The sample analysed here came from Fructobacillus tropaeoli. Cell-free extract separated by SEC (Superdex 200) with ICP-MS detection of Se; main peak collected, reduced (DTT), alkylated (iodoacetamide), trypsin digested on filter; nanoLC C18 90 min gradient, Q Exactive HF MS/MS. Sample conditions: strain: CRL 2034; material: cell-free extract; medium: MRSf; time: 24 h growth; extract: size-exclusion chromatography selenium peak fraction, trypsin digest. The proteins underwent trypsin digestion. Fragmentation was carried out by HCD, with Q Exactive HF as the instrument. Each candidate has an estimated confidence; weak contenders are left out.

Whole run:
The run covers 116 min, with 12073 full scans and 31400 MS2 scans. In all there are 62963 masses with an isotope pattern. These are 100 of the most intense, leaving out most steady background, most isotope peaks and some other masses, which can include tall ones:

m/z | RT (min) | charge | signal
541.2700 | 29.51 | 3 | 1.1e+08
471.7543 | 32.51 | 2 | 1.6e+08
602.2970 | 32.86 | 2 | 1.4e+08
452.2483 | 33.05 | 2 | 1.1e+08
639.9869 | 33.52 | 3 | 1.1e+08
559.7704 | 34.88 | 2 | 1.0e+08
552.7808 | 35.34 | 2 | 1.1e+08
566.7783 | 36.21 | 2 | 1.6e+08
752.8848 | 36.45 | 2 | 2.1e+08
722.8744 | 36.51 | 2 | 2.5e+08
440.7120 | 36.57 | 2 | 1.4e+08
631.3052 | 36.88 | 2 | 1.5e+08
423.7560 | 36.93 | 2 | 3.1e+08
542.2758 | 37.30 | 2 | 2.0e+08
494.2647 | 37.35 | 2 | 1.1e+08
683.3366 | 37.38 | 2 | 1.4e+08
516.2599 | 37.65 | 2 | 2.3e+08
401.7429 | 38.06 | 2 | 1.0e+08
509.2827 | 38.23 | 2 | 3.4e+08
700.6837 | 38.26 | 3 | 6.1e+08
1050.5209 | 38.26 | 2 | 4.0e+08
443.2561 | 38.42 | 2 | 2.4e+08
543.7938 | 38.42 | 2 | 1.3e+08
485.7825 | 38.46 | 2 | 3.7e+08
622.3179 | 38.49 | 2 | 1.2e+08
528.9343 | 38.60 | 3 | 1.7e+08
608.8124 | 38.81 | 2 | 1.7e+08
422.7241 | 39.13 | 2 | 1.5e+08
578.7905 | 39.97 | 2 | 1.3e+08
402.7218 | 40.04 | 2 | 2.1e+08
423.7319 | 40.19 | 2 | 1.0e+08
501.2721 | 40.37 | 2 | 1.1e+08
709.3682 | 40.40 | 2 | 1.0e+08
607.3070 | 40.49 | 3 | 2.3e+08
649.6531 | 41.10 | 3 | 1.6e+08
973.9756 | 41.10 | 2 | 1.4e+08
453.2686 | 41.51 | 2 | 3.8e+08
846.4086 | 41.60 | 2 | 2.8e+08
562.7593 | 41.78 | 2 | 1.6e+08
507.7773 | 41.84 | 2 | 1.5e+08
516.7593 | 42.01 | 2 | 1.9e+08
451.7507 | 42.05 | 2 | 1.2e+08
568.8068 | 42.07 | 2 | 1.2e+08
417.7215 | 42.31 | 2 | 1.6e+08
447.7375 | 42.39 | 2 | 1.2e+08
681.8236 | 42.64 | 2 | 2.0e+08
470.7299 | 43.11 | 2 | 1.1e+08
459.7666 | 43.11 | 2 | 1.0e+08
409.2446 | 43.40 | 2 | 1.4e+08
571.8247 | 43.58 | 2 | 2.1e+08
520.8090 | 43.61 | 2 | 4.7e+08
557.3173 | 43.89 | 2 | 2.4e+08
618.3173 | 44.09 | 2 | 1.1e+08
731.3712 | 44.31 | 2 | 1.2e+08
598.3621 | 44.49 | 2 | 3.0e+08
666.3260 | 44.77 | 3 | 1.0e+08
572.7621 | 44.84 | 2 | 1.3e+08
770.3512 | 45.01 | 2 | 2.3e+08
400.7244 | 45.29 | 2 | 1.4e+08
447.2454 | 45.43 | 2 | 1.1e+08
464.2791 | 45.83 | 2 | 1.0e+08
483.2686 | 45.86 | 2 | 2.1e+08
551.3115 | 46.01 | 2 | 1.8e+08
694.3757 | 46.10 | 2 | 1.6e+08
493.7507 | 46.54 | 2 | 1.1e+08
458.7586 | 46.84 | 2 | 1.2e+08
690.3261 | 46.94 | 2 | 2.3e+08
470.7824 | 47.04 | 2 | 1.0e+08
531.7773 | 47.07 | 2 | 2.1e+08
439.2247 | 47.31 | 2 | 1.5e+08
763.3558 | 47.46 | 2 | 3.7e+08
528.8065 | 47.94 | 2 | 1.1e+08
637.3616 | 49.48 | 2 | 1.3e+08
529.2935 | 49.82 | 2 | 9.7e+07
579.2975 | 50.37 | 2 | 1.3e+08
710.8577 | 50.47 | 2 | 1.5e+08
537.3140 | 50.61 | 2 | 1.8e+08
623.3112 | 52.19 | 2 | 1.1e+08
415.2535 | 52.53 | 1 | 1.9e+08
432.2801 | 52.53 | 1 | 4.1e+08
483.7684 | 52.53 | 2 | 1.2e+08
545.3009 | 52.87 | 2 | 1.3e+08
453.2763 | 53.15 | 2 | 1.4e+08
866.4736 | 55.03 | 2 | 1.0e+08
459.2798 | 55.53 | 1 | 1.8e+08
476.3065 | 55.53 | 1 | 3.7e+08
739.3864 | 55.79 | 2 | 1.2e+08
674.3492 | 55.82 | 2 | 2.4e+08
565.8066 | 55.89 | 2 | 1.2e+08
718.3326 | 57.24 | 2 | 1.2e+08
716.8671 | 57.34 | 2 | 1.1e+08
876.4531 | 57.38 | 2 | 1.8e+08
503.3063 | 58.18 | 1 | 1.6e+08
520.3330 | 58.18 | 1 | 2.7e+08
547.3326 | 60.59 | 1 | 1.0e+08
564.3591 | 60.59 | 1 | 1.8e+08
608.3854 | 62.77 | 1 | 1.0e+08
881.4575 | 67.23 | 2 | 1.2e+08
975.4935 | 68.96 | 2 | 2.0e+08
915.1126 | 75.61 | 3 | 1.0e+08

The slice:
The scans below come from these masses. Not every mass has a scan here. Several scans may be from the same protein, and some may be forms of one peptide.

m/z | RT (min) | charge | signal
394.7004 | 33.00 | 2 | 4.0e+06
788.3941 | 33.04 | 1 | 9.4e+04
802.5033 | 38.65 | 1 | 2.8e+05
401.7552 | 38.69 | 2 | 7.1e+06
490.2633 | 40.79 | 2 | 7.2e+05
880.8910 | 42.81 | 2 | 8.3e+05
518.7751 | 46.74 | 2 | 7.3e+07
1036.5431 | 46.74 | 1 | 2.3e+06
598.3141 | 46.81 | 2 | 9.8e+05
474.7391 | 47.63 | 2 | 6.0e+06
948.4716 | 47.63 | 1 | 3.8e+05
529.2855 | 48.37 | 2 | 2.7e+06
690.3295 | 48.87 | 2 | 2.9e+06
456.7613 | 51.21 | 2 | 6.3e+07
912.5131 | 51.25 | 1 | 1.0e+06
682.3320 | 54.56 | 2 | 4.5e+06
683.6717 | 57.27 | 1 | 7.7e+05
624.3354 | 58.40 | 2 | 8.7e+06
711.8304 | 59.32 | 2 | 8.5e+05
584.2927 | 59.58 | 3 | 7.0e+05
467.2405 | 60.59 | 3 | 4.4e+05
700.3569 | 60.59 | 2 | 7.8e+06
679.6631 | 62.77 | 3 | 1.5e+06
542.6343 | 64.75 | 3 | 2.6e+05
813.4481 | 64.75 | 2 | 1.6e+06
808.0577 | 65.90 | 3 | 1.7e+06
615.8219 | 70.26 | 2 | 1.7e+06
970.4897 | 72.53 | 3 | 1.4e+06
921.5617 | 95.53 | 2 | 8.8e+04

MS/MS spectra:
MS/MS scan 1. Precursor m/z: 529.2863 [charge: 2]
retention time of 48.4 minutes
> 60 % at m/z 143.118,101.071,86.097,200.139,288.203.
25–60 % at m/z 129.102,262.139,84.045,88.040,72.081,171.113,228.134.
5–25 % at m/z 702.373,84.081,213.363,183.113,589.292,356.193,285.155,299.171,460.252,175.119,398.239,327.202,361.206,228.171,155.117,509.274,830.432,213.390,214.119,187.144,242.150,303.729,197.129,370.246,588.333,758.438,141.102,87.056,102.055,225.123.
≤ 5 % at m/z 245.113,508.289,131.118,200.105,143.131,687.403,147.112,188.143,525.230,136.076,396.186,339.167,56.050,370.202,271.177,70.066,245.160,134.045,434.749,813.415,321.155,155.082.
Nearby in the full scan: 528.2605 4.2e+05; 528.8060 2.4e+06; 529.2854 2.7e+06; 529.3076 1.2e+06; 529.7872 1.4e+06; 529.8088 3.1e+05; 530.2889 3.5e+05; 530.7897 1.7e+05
Likeliest peptide: NLQLEGDLR
ID confidence: secure
Peak labels: {"imm E-H2O": 84.05, "imm L/I": 86.10, "a1": 87.06, "imm D": 88.04, "imm Q": 101.07, "imm E": 102.06, "y1": 175.12, "a2": 200.14, "b2": 228.13, "y2-NH3": 271.18, "y2": 288.20, "b3-NH3": 339.17, "b3": 356.19, "y4": 460.25, "y5": 589.29, "y6": 702.37, "y7-NH3": 813.42, "y7": 830.43}

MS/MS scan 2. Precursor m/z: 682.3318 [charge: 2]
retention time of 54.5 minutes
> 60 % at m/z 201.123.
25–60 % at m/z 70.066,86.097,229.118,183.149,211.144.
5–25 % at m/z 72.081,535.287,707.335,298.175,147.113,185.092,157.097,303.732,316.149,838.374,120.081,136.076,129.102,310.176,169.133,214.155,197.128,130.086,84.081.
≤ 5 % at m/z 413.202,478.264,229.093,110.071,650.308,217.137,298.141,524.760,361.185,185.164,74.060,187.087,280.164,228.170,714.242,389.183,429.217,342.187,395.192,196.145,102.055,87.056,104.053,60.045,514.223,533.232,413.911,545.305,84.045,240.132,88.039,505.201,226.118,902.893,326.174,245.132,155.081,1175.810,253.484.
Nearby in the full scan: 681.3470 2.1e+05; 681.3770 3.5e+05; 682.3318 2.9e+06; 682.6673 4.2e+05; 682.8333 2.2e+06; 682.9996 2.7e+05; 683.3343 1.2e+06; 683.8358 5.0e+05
Likeliest peptide: DISPLMGDGPAYK
ID confidence: secure
Peak labels: {"imm S": 60.05, "imm P": 70.07, "imm K-NH3": 84.08, "imm L/I": 86.10, "a1": 88.04, "imm M": 104.05, "y1-H2O": 129.10, "y1-NH3": 130.09, "imm Y": 136.08, "y1": 147.11, "internal GP": 155.08, "internal SP-CO": 157.10, "internal PL-CO": 183.15, "internal SP": 185.09, "a2": 201.12, "internal PL": 211.14, "internal LM-CO": 217.14, "internal GPA": 226.12, "b2": 229.12, "internal LM": 245.13, "internal ISP-H2O": 280.16, "b3-H2O": 298.14, "internal ISP": 298.18, "y2": 310.18, "b3": 316.15, "internal PLM": 342.19, "internal GPAY": 389.18, "b4-H2O": 395.19, "b4": 413.20, "internal SPLM": 429.22, "y4": 478.26, "y10++": 524.76, "y5": 535.29, "y6": 650.31, "y7": 707.34, "y8": 838.37}

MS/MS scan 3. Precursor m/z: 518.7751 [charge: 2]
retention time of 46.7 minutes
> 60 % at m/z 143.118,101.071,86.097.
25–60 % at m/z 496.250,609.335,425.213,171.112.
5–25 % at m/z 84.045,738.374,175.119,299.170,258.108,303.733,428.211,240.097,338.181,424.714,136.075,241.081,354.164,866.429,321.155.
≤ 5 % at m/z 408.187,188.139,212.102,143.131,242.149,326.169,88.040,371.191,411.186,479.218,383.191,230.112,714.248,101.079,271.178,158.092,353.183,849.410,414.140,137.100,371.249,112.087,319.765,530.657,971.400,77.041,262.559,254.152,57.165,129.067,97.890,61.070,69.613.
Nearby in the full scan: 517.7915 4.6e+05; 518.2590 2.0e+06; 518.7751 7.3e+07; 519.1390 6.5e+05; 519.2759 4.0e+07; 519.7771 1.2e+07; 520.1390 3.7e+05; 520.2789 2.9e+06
Likeliest peptide: GLQEIASYR
ID confidence: secure
Peak labels: {"imm E-H2O": 84.05, "imm L/I": 86.10, "imm Q": 101.07, "imm R-NH3": 112.09, "imm Y": 136.08, "a2": 143.12, "y1-NH3": 158.09, "b2": 171.11, "y1": 175.12, "internal QE-CO": 230.11, "internal QE-H2O": 240.10, "internal LQ": 242.15, "internal QE": 258.11, "a3": 271.18, "b3": 299.17, "y2-NH3": 321.16, "y2": 338.18, "internal LQE-H2O": 353.18, "internal LQE": 371.19, "y3-NH3": 408.19, "b4-NH3": 411.19, "y7-H2O++": 424.71, "y3": 425.21, "b4": 428.21, "y4-NH3": 479.22, "y4": 496.25, "y5": 609.34, "y6": 738.37, "y7-NH3": 849.41, "y7": 866.43}

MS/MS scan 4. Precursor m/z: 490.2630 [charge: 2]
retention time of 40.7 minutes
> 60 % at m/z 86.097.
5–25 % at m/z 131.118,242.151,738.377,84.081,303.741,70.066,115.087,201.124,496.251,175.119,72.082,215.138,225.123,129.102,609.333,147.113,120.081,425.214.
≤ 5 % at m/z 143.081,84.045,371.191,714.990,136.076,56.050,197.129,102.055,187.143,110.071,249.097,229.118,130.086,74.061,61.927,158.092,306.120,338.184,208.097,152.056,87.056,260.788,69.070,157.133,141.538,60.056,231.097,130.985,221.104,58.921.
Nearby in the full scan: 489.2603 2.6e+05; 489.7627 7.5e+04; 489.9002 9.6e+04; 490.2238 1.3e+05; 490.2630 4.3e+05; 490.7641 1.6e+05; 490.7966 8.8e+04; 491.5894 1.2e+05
Against scan 3, the neutral mass is about 57.02 Da lighter. Shared peaks include that scan's y1, y2, y3, y4, y5 and y6. Shifted by that mass: scan 3's b3 to 242.15 (b2 here), b4 to 371.19 (b3 here).
Likeliest peptide: LQEIASYR
ID confidence: secure
Peak labels: {"imm E-H2O": 84.05, "imm L/I": 86.10, "imm E": 102.06, "imm Y": 136.08, "y1-NH3": 158.09, "y1": 175.12, "b2-NH3": 225.12, "b2": 242.15, "y2": 338.18, "b3": 371.19, "y3": 425.21, "y4": 496.25, "y5": 609.33, "y6": 738.38}

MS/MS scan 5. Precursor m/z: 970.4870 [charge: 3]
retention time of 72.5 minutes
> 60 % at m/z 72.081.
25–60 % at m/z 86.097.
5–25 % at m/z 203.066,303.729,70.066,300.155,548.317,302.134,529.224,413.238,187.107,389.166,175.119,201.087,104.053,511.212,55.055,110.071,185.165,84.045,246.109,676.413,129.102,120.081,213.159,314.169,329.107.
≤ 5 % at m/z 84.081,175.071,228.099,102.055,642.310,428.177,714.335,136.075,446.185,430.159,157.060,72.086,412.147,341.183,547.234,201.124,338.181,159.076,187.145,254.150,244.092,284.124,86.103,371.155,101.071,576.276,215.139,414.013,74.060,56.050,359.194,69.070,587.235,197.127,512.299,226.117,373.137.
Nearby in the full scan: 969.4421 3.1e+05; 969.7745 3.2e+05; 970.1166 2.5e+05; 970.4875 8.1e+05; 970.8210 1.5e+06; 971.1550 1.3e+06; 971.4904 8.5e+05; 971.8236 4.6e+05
Likeliest peptide: SDVSGTIAEVLVDNEEVVDFDKPLYR
ID confidence: probable
Peak labels: {"imm P": 70.07, "imm V": 72.08, "imm T": 74.06, "imm E-H2O": 84.05, "imm K-NH3": 84.08, "imm L/I": 86.10, "imm E": 102.06, "imm F": 120.08, "imm Y": 136.08, "internal GT": 159.08, "a2": 175.07, "y1": 175.12, "internal VL-CO": 185.17, "internal VS": 187.11, "internal TI-CO": 187.15, "internal TI-H2O": 197.13, "internal AE": 201.09, "b2": 203.07, "internal VL": 213.16, "internal TI": 215.14, "internal SGT-H2O": 228.10, "internal NE": 244.09, "internal SGT": 246.11, "b3-H2O": 284.12, "internal AEV": 300.16, "b3": 302.13, "internal IAE": 314.17, "y2": 338.18, "internal DKP": 341.18, "internal SGTI": 359.19, "b4-H2O": 371.16, "internal NEE": 373.14, "b4": 389.17, "internal IAEV": 413.24, "b5-H2O": 428.18, "b5": 446.19, "b6-H2O": 529.22, "b6": 547.23, "y4": 548.32, "b7-H2O": 642.31, "y5": 676.41}

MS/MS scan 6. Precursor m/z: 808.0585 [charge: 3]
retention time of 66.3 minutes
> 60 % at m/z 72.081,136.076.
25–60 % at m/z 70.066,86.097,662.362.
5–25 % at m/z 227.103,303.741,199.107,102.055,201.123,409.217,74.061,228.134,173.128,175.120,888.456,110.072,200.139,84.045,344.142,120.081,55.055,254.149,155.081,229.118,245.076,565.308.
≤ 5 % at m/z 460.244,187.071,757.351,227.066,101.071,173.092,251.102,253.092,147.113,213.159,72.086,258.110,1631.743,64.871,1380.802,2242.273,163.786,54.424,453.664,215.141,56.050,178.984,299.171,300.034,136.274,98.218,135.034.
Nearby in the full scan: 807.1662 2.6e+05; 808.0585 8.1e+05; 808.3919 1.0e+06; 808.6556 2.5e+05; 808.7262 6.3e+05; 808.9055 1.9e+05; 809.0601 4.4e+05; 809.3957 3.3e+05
Likeliest peptide: IDLHDYVATVEDYPEPGVSFR
ID confidence: probable
Peak labels: {"imm P": 70.07, "imm V": 72.08, "imm T": 74.06, "imm E-H2O": 84.05, "imm L/I": 86.10, "imm E": 102.06, "imm H": 110.07, "imm F": 120.08, "imm Y": 136.08, "internal PG": 155.08, "internal AT": 173.09, "y1": 175.12, "internal PE-CO": 199.11, "a2": 201.12, "internal ED-H2O": 227.07, "internal PE": 227.10, "b2": 229.12, "internal ED": 245.08, "internal HD": 253.09, "internal PGV": 254.15, "internal VED": 344.14, "y3": 409.22, "y5": 565.31, "y6": 662.36, "b6": 757.35, "y8": 888.46, "b14": 1631.74}

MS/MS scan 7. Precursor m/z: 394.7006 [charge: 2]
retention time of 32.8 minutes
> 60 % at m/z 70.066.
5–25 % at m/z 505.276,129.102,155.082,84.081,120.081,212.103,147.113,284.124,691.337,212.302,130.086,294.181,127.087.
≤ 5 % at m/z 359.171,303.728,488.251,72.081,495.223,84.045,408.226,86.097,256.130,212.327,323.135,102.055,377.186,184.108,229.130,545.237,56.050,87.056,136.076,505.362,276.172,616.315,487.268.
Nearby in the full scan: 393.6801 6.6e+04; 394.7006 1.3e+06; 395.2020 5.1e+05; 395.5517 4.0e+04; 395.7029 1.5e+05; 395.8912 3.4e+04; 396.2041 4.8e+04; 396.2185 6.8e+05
Likeliest peptide: PGEPNFK
ID confidence: secure
Peak labels: {"imm P": 70.07, "imm E-H2O": 84.05, "imm K-NH3": 84.08, "imm N": 87.06, "imm E": 102.06, "imm F": 120.08, "a2": 127.09, "y1-H2O": 129.10, "y1-NH3": 130.09, "y1": 147.11, "b2": 155.08, "internal PN-CO": 184.11, "internal PN": 212.10, "a3": 256.13, "y2-H2O": 276.17, "b3": 284.12, "y2": 294.18, "internal PNF": 359.17, "y3": 408.23, "y4-H2O": 487.27, "y4-NH3": 488.25, "b5": 495.22, "y4": 505.28, "y6": 691.34}

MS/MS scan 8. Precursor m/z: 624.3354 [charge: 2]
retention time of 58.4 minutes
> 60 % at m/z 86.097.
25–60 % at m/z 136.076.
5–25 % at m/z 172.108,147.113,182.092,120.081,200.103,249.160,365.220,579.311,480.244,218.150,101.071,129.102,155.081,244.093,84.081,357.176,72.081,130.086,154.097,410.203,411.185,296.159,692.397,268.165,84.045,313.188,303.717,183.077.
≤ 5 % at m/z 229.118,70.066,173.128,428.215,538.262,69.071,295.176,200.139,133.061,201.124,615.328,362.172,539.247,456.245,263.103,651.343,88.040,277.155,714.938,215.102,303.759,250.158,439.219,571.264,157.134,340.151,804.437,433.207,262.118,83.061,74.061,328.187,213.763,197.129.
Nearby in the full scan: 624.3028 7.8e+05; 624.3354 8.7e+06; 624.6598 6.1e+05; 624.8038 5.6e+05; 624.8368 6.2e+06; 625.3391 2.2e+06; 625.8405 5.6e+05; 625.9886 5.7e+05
Likeliest peptide: QAIDQIVDFAK
ID confidence: secure
Peak labels: {"imm V": 72.08, "imm Q-NH3": 84.05, "imm K-NH3": 84.08, "imm L/I": 86.10, "imm D": 88.04, "a1": 101.07, "imm F": 120.08, "y1-H2O": 129.10, "y1-NH3": 130.09, "y1": 147.11, "a2": 172.11, "b2-H2O": 182.09, "b2-NH3": 183.08, "b2": 200.10, "y2-H2O": 200.14, "y2-NH3": 201.12, "internal VD": 215.10, "y2": 218.15, "internal ID": 229.12, "internal DQ": 244.09, "internal DF": 263.10, "b3-H2O": 295.18, "b3-NH3": 296.16, "b3": 313.19, "internal IVD": 328.19, "internal IDQ": 357.18, "internal VDF": 362.17, "y3": 365.22, "b4-H2O": 410.20, "b4-NH3": 411.19, "b4": 428.22, "internal VDFA": 433.21, "internal DQIV": 456.25, "y4": 480.24, "b5-H2O": 538.26, "b5-NH3": 539.25, "y5": 579.31, "precursor-H2O++": 615.33, "b6-H2O": 651.34, "y6": 692.40}

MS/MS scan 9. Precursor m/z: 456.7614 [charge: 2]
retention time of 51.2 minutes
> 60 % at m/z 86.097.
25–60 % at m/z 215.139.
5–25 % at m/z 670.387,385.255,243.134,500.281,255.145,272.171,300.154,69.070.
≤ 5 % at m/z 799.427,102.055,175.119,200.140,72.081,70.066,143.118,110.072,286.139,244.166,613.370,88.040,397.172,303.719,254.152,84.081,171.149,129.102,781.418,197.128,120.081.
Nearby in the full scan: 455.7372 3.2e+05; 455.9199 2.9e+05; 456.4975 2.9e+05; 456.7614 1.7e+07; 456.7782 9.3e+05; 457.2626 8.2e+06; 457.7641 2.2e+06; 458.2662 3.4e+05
Likeliest peptide: IEGIDLPR
ID confidence: secure
Peak labels: {"imm P": 70.07, "imm L/I": 86.10, "imm D": 88.04, "imm E": 102.06, "y1": 175.12, "a2": 215.14, "b2": 243.13, "y2-NH3": 255.15, "y2": 272.17, "internal GID": 286.14, "b3": 300.15, "y3": 385.26, "y4": 500.28, "y5": 613.37, "y6": 670.39, "y7-H2O": 781.42, "y7": 799.43}

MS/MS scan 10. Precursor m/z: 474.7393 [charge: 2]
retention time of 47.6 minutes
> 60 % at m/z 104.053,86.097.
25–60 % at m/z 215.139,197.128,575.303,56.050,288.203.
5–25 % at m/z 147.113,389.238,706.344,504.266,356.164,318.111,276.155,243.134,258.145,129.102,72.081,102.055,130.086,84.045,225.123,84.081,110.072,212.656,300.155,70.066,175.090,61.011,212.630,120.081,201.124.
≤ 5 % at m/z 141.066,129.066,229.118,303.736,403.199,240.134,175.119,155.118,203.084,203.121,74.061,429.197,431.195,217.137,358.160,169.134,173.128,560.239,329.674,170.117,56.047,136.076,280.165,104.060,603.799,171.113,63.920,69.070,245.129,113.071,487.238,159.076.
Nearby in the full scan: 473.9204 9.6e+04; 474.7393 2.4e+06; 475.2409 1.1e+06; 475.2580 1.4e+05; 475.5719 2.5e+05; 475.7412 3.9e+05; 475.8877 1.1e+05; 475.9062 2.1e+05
Likeliest peptide: ELMADLEK
ID confidence: probable
Peak labels: {"imm E-H2O": 84.05, "imm K-NH3": 84.08, "imm L/I": 86.10, "a1": 102.06, "imm M": 104.05, "y1-H2O": 129.10, "y1-NH3": 130.09, "y1": 147.11, "internal MA-CO": 175.09, "internal DL-CO": 201.12, "internal MA": 203.08, "a2": 215.14, "b2-H2O": 225.12, "internal DL": 229.12, "b2": 243.13, "y2-H2O": 258.15, "y2": 276.16, "internal ADL": 300.16, "internal MAD": 318.11, "b3-H2O": 356.16, "internal DLE": 358.16, "y3": 389.24, "internal ADLE": 429.20, "internal LMAD": 431.20, "y4-NH3": 487.24, "y4": 504.27, "b5": 560.24, "y5": 575.30, "y6": 706.34}

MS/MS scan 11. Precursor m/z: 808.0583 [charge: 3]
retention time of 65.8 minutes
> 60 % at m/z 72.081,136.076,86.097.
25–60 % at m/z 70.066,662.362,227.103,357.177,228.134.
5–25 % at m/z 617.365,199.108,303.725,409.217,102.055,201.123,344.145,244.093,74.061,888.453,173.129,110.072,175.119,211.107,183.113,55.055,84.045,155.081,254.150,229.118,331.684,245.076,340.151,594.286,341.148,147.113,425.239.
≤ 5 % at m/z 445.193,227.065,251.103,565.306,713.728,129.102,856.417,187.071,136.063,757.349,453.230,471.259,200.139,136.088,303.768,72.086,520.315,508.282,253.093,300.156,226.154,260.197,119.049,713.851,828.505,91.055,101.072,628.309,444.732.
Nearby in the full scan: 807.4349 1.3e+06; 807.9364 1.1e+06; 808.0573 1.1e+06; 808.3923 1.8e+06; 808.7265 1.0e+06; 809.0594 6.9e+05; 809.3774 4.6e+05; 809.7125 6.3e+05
The same precursor as scan 6 and at about the same time. Recurring here: that scan's b2, b6, y1, y3, y5, y6 and y8.
Likeliest peptide: IDLHDYVATVEDYPEPGVSFR
ID confidence: secure
Peak labels: {"imm P": 70.07, "imm V": 72.08, "imm T": 74.06, "imm E-H2O": 84.05, "imm L/I": 86.10, "imm E": 102.06, "imm H": 110.07, "imm Y": 136.08, "internal PG": 155.08, "y1": 175.12, "internal PE-CO": 199.11, "a2": 201.12, "b2-H2O": 211.11, "internal ED-H2O": 227.07, "internal PE": 227.10, "b2": 229.12, "internal ED": 245.08, "internal HD": 253.09, "internal PGV": 254.15, "y6++": 331.68, "internal VED": 344.15, "y3": 409.22, "y8++": 444.73, "internal TVED": 445.19, "y4": 508.28, "y5": 565.31, "b5": 594.29, "y6": 662.36, "b6": 757.35, "b7": 856.42, "y8": 888.45}

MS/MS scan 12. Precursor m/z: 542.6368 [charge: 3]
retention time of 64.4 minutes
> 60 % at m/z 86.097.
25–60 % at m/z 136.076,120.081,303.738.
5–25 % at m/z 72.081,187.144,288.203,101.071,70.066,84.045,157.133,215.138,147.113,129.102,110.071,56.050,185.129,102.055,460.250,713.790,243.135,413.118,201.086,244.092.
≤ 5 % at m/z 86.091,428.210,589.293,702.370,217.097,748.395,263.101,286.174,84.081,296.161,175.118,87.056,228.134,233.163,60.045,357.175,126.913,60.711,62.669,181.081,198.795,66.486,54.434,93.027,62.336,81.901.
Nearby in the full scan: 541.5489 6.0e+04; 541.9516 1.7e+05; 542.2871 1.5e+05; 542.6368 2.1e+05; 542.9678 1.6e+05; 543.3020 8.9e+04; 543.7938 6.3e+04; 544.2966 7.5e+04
Relative to scan 1, the neutral mass is about 568.33 Da heavier. Shared peaks include that scan's y1, y2, y4, y5 and y6.
Likeliest peptide: EAIAALNLQLEGDLR
ID confidence: probable
Peak labels: {"imm E-H2O": 84.05, "imm L/I": 86.10, "imm N": 87.06, "imm Q": 101.07, "a1": 102.06, "y1": 175.12, "b2": 201.09, "a3": 286.17, "y2": 288.20, "b3-H2O": 296.16, "internal QLEG": 428.21, "y4": 460.25, "y5": 589.29, "y6": 702.37}

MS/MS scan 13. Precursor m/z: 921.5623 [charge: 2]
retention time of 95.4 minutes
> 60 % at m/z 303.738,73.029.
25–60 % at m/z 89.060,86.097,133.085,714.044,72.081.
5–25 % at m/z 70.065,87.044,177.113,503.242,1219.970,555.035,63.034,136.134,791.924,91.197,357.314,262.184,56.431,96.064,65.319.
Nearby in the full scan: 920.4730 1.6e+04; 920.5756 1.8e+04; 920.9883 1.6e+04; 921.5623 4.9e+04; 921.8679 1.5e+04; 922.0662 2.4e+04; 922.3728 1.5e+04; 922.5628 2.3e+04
Likeliest peptide: unknown

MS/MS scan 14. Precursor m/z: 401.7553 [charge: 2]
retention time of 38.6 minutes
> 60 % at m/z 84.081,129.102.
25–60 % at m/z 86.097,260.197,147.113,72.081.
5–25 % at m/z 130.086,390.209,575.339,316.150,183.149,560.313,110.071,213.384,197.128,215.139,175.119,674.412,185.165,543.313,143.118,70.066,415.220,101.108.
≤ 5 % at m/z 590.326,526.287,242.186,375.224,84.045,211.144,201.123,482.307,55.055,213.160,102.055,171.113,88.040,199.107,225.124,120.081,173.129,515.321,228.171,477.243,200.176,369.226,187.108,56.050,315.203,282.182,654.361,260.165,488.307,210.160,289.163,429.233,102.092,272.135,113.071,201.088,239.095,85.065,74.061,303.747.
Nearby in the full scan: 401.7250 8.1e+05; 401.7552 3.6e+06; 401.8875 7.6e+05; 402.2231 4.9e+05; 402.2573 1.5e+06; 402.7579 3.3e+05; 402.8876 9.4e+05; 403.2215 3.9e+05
Likeliest peptide: KVSLDIK
ID confidence: secure
Peak labels: {"imm V": 72.08, "imm K-NH3": 84.08, "imm L/I": 86.10, "imm D": 88.04, "a1": 101.11, "y1-H2O": 129.10, "y1-NH3": 130.09, "y1": 147.11, "a2": 200.18, "b2-H2O": 210.16, "b2-NH3": 211.14, "b2": 228.17, "y2-H2O": 242.19, "y2": 260.20, "b3": 315.20, "internal SLD": 316.15, "y3": 375.22, "internal VSLD": 415.22, "internal SLDI": 429.23, "y4": 488.31, "a5": 515.32, "b5-NH3": 526.29, "b5": 543.31, "y5": 575.34, "y6": 674.41}

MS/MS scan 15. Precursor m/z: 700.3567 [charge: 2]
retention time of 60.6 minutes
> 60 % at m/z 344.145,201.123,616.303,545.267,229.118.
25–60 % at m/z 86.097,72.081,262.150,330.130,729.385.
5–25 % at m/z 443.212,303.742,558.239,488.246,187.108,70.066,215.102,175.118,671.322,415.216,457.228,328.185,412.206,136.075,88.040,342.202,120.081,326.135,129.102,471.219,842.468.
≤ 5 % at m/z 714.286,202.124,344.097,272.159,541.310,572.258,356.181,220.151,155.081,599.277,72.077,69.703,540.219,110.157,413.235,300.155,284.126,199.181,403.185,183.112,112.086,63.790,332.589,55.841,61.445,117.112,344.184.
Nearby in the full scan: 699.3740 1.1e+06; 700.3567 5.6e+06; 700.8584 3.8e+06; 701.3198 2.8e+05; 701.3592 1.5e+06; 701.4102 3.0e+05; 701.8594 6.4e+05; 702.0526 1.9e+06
Likeliest peptide: DLDVDLIAGPESR
ID confidence: secure
Peak labels: {"imm P": 70.07, "imm V": 72.08, "imm L/I": 86.10, "a1": 88.04, "imm R-NH3": 112.09, "internal GP": 155.08, "y1": 175.12, "internal DV-CO": 187.11, "a2": 201.12, "a2 13C": 202.12, "internal DV": 215.10, "b2": 229.12, "y2": 262.15, "internal GPE": 284.13, "b3-H2O": 326.14, "internal LDV": 328.19, "internal DVD": 330.13, "internal DLI": 342.20, "b3": 344.15, "internal DLIA": 413.24, "a4": 415.22, "b4": 443.21, "y4-NH3": 471.22, "y4": 488.25, "y5": 545.27, "b5": 558.24, "y6-NH3": 599.28, "y6": 616.30, "b6": 671.32, "y7": 729.39, "y8": 842.47}

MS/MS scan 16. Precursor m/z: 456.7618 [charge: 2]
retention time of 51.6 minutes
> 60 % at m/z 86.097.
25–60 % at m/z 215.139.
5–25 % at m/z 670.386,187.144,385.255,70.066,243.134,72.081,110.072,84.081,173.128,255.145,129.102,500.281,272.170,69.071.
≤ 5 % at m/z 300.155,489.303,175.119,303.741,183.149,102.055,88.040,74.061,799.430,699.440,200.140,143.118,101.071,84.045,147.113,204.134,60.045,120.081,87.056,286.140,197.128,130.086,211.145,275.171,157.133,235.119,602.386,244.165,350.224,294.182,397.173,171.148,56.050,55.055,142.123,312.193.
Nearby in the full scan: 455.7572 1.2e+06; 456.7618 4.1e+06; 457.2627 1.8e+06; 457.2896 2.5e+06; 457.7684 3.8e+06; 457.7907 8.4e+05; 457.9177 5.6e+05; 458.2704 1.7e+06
Same precursor as scan 9 and at about the same time. The peaks in common include scan 9's b2, b3, y1, y2, y3, y4, y6 and y7.
Likeliest peptide: IEGIDLPR
ID confidence: secure
Peak labels: {"imm P": 70.07, "imm E-H2O": 84.05, "imm L/I": 86.10, "imm D": 88.04, "imm E": 102.06, "y1": 175.12, "internal LP-CO": 183.15, "internal LP": 211.15, "a2": 215.14, "b2": 243.13, "y2-NH3": 255.15, "y2": 272.17, "internal GID": 286.14, "b3": 300.16, "y3": 385.26, "y4": 500.28, "y6": 670.39, "y7": 799.43}

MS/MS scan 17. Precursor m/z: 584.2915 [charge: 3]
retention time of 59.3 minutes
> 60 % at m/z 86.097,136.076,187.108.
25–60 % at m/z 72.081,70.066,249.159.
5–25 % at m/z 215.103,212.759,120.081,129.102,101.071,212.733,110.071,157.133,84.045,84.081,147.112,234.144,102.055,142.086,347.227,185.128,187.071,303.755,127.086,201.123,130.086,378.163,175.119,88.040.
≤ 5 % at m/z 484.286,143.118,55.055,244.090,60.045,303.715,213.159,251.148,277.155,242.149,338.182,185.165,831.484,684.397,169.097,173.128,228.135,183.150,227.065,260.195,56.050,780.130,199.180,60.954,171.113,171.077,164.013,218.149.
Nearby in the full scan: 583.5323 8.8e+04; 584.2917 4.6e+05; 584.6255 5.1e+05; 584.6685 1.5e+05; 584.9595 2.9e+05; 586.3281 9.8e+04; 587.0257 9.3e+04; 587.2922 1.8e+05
Likeliest peptide: DVYIQDGEFSLHLSK
ID confidence: secure
Peak labels: {"imm S": 60.05, "imm V": 72.08, "imm E-H2O": 84.05, "imm K-NH3": 84.08, "imm L/I": 86.10, "a1": 88.04, "imm Q": 101.07, "imm E": 102.06, "imm H": 110.07, "imm F": 120.08, "y1-H2O": 129.10, "y1-NH3": 130.09, "imm Y": 136.08, "y1": 147.11, "internal SL-CO": 173.13, "internal GE": 187.07, "a2": 187.11, "internal SL": 201.12, "b2": 215.10, "y2": 234.14, "internal IQ": 242.15, "internal QD": 244.09, "internal YI-CO": 249.16, "internal LH": 251.15, "internal YI": 277.16, "internal SLH": 338.18, "y3": 347.23, "b3": 378.16, "y4": 484.29, "y6": 684.40, "y7": 831.48}

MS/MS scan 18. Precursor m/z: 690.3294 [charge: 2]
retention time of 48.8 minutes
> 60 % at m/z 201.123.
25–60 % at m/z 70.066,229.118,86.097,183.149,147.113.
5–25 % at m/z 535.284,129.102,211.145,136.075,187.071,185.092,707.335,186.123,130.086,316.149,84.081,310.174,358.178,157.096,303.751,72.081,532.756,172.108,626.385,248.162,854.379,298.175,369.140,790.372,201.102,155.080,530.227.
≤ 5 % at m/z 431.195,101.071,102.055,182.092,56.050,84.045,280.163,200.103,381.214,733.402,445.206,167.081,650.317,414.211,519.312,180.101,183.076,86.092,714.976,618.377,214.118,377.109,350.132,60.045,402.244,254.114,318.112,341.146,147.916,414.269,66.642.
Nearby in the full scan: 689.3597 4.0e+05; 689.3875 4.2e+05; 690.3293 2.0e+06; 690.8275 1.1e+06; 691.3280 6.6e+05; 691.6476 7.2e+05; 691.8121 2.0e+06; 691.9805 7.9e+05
Compared with scan 2, the neutral mass is about 16.00 Da heavier. Recurring here: scan 2's b2, b3, y1, y2, y5, y6 and y7. Shifted by that mass, divided by the ion's charge: that scan's y8 to 854.38, y10++ to 532.76.
Likeliest peptide: DISPLM[+15.9949]GDGPAYK
ID confidence: secure
Peak labels: {"imm S": 60.05, "imm P": 70.07, "imm K-NH3": 84.08, "imm L/I": 86.10, "y1-H2O": 129.10, "y1-NH3": 130.09, "imm Y": 136.08, "y1": 147.11, "internal GP": 155.08, "internal SP-CO": 157.10, "internal SP-H2O": 167.08, "internal PL-CO": 183.15, "internal SP": 185.09, "a2": 201.12, "internal PL": 211.15, "b2": 229.12, "internal ISP-H2O": 280.16, "internal ISP": 298.18, "y2": 310.17, "b3": 316.15, "internal DGPA": 341.15, "internal PLM[+15.9949]": 358.18, "y3": 381.21, "internal PLM[+15.9949]GD": 530.23, "y10++": 532.76, "y5": 535.28, "y6": 650.32, "y7": 707.34, "y8-CH4SO": 790.37, "y8": 854.38}

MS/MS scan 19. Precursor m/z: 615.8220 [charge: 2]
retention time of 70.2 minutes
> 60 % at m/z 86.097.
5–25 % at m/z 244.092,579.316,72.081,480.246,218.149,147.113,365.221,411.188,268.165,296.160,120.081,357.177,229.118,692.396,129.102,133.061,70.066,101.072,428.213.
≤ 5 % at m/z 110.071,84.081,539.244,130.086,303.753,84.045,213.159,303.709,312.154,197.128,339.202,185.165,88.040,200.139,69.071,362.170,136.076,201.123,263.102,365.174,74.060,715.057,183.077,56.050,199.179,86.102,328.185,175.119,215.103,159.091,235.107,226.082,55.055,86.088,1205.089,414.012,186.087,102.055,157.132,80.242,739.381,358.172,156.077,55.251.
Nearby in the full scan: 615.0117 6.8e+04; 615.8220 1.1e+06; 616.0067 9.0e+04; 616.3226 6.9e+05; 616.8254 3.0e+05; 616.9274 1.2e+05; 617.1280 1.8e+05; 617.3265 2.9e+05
Compared with scan 8, the neutral mass is about 17.03 Da lighter. The peaks in common include that scan's y1, y2, y3, y4, y5 and y6. Moved by the same mass: scan 8's b2 to 183.08, b3 to 296.16, b4 to 411.19.
Likeliest peptide: [-17.0265]-QAIDQIVDFAK
ID confidence: secure
Peak labels: {"imm V": 72.08, "a1": 84.05, "imm K-NH3": 84.08, "imm L/I": 86.10, "imm D": 88.04, "imm Q": 101.07, "imm F": 120.08, "y1-H2O": 129.10, "y1-NH3": 130.09, "y1": 147.11, "b2": 183.08, "internal IV-CO": 185.17, "y2-H2O": 200.14, "y2-NH3": 201.12, "internal IV": 213.16, "internal VD": 215.10, "y2": 218.15, "internal ID": 229.12, "internal DF-CO": 235.11, "internal DQ": 244.09, "internal DF": 263.10, "a3": 268.17, "b3": 296.16, "internal IVD": 328.19, "internal IDQ": 357.18, "internal VDF": 362.17, "y3": 365.22, "b4": 411.19, "internal AIDQ": 428.21, "y4": 480.25, "b5": 539.24, "y5": 579.32, "y6": 692.40}

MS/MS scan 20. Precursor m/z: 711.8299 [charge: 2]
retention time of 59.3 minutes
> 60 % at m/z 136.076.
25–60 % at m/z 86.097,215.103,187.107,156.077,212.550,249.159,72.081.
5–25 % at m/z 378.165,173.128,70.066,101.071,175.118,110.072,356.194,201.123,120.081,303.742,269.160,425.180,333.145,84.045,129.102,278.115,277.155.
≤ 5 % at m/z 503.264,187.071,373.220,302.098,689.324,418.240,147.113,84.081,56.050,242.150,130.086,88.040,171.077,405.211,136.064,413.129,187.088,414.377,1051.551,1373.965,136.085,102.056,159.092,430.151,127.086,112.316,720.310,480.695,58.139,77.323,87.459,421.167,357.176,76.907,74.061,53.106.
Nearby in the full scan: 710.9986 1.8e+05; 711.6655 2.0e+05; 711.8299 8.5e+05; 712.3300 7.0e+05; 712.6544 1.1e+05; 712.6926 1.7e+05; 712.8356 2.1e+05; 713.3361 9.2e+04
Relative to scan 17, this peptide measures about 328.21 Da lighter. Shared peaks include that scan's b2 and b3. Moved by the same mass: that scan's y4 to 156.08 (y1 here), y6 to 356.19 (y3 here).
Likeliest peptide: DVYIQDGEFSLH
ID confidence: secure
Peak labels: {"imm V": 72.08, "imm E-H2O": 84.05, "imm L/I": 86.10, "a1": 88.04, "imm Q": 101.07, "imm E": 102.06, "imm H": 110.07, "imm F": 120.08, "imm Y": 136.08, "y1": 156.08, "internal SL-CO": 173.13, "internal GE": 187.07, "a2": 187.11, "internal SL": 201.12, "b2": 215.10, "internal IQ": 242.15, "internal YI-CO": 249.16, "y2": 269.16, "internal YI": 277.16, "internal DGE": 302.10, "y3": 356.19, "internal IQD": 357.18, "b3": 378.17, "internal YIQ": 405.21, "y4": 503.26, "y6": 689.32}

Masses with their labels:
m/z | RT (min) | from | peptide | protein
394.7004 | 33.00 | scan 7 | PGEPNFK | Biotin carboxyl carrier protein of acetyl-CoA carboxylase (A0ABN9YSE8)
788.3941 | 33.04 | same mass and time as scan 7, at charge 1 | PGEPNFK | Biotin carboxyl carrier protein of acetyl-CoA carboxylase (A0ABN9YSE8)
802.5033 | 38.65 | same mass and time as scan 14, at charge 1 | KVSLDIK | rpsM
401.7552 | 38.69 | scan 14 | KVSLDIK | rpsM
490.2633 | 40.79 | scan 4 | LQEIASYR | rpsM
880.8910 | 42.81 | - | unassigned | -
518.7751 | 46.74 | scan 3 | GLQEIASYR | rpsM
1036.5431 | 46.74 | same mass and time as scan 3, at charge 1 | GLQEIASYR | rpsM
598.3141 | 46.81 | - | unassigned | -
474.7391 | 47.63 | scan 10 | ELMADLEK | Biotin carboxyl carrier protein of acetyl-CoA carboxylase (A0ABN9YSE8)
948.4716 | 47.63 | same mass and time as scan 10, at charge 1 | ELMADLEK | Biotin carboxyl carrier protein of acetyl-CoA carboxylase (A0ABN9YSE8)
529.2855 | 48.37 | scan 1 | NLQLEGDLR | rpsM
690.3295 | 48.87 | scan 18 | DISPLM[+15.9949]GDGPAYK | apt
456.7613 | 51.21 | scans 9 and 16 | IEGIDLPR | rpsM
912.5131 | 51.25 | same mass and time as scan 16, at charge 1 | IEGIDLPR | rpsM
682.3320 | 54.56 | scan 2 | DISPLMGDGPAYK | apt
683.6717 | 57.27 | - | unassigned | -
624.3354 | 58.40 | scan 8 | QAIDQIVDFAK | apt
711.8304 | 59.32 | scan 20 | DVYIQDGEFSLH | Biotin carboxyl carrier protein of acetyl-CoA carboxylase (A0ABN9YSE8)
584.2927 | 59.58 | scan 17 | DVYIQDGEFSLHLSK | Biotin carboxyl carrier protein of acetyl-CoA carboxylase (A0ABN9YSE8)
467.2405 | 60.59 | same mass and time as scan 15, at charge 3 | DLDVDLIAGPESR | apt
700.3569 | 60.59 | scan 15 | DLDVDLIAGPESR | apt
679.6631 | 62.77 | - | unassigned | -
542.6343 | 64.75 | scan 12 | EAIAALNLQLEGDLR | rpsM
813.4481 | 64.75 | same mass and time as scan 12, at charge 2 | EAIAALNLQLEGDLR | rpsM
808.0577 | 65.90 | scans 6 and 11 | IDLHDYVATVEDYPEPGVSFR | apt
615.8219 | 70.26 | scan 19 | [-17.0265]-QAIDQIVDFAK | apt
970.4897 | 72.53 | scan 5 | SDVSGTIAEVLVDNEEVVDFDKPLYR | Biotin carboxyl carrier protein of acetyl-CoA carboxylase (A0ABN9YSE8)
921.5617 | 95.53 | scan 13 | unassigned | -

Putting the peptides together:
- Scans 1, 3, 4, 9, 12, 14 and 16: 6 peptides of Small ribosomal subunit protein uS13 (rpsM, A0A3F3HFI0). These scans cover residues 4-11, 58-72 and 74-89 of its 123 residues.
- Scans 2, 6, 8, 11, 15, 18 and 19: 4 peptides of Adenine phosphoribosyltransferase (apt, A0A3F3GYN1). These scans cover residues 4-61 of its 177 residues.
- Scans 5, 7, 10, 17 and 20: 5 peptides of Biotin carboxyl carrier protein of acetyl-CoA carboxylase (R53137_KAKDMLNK_00837, A0ABN9YSE8). These scans cover residues 10-17, 22-36, 97-103 and 129-154 of its 158 residues.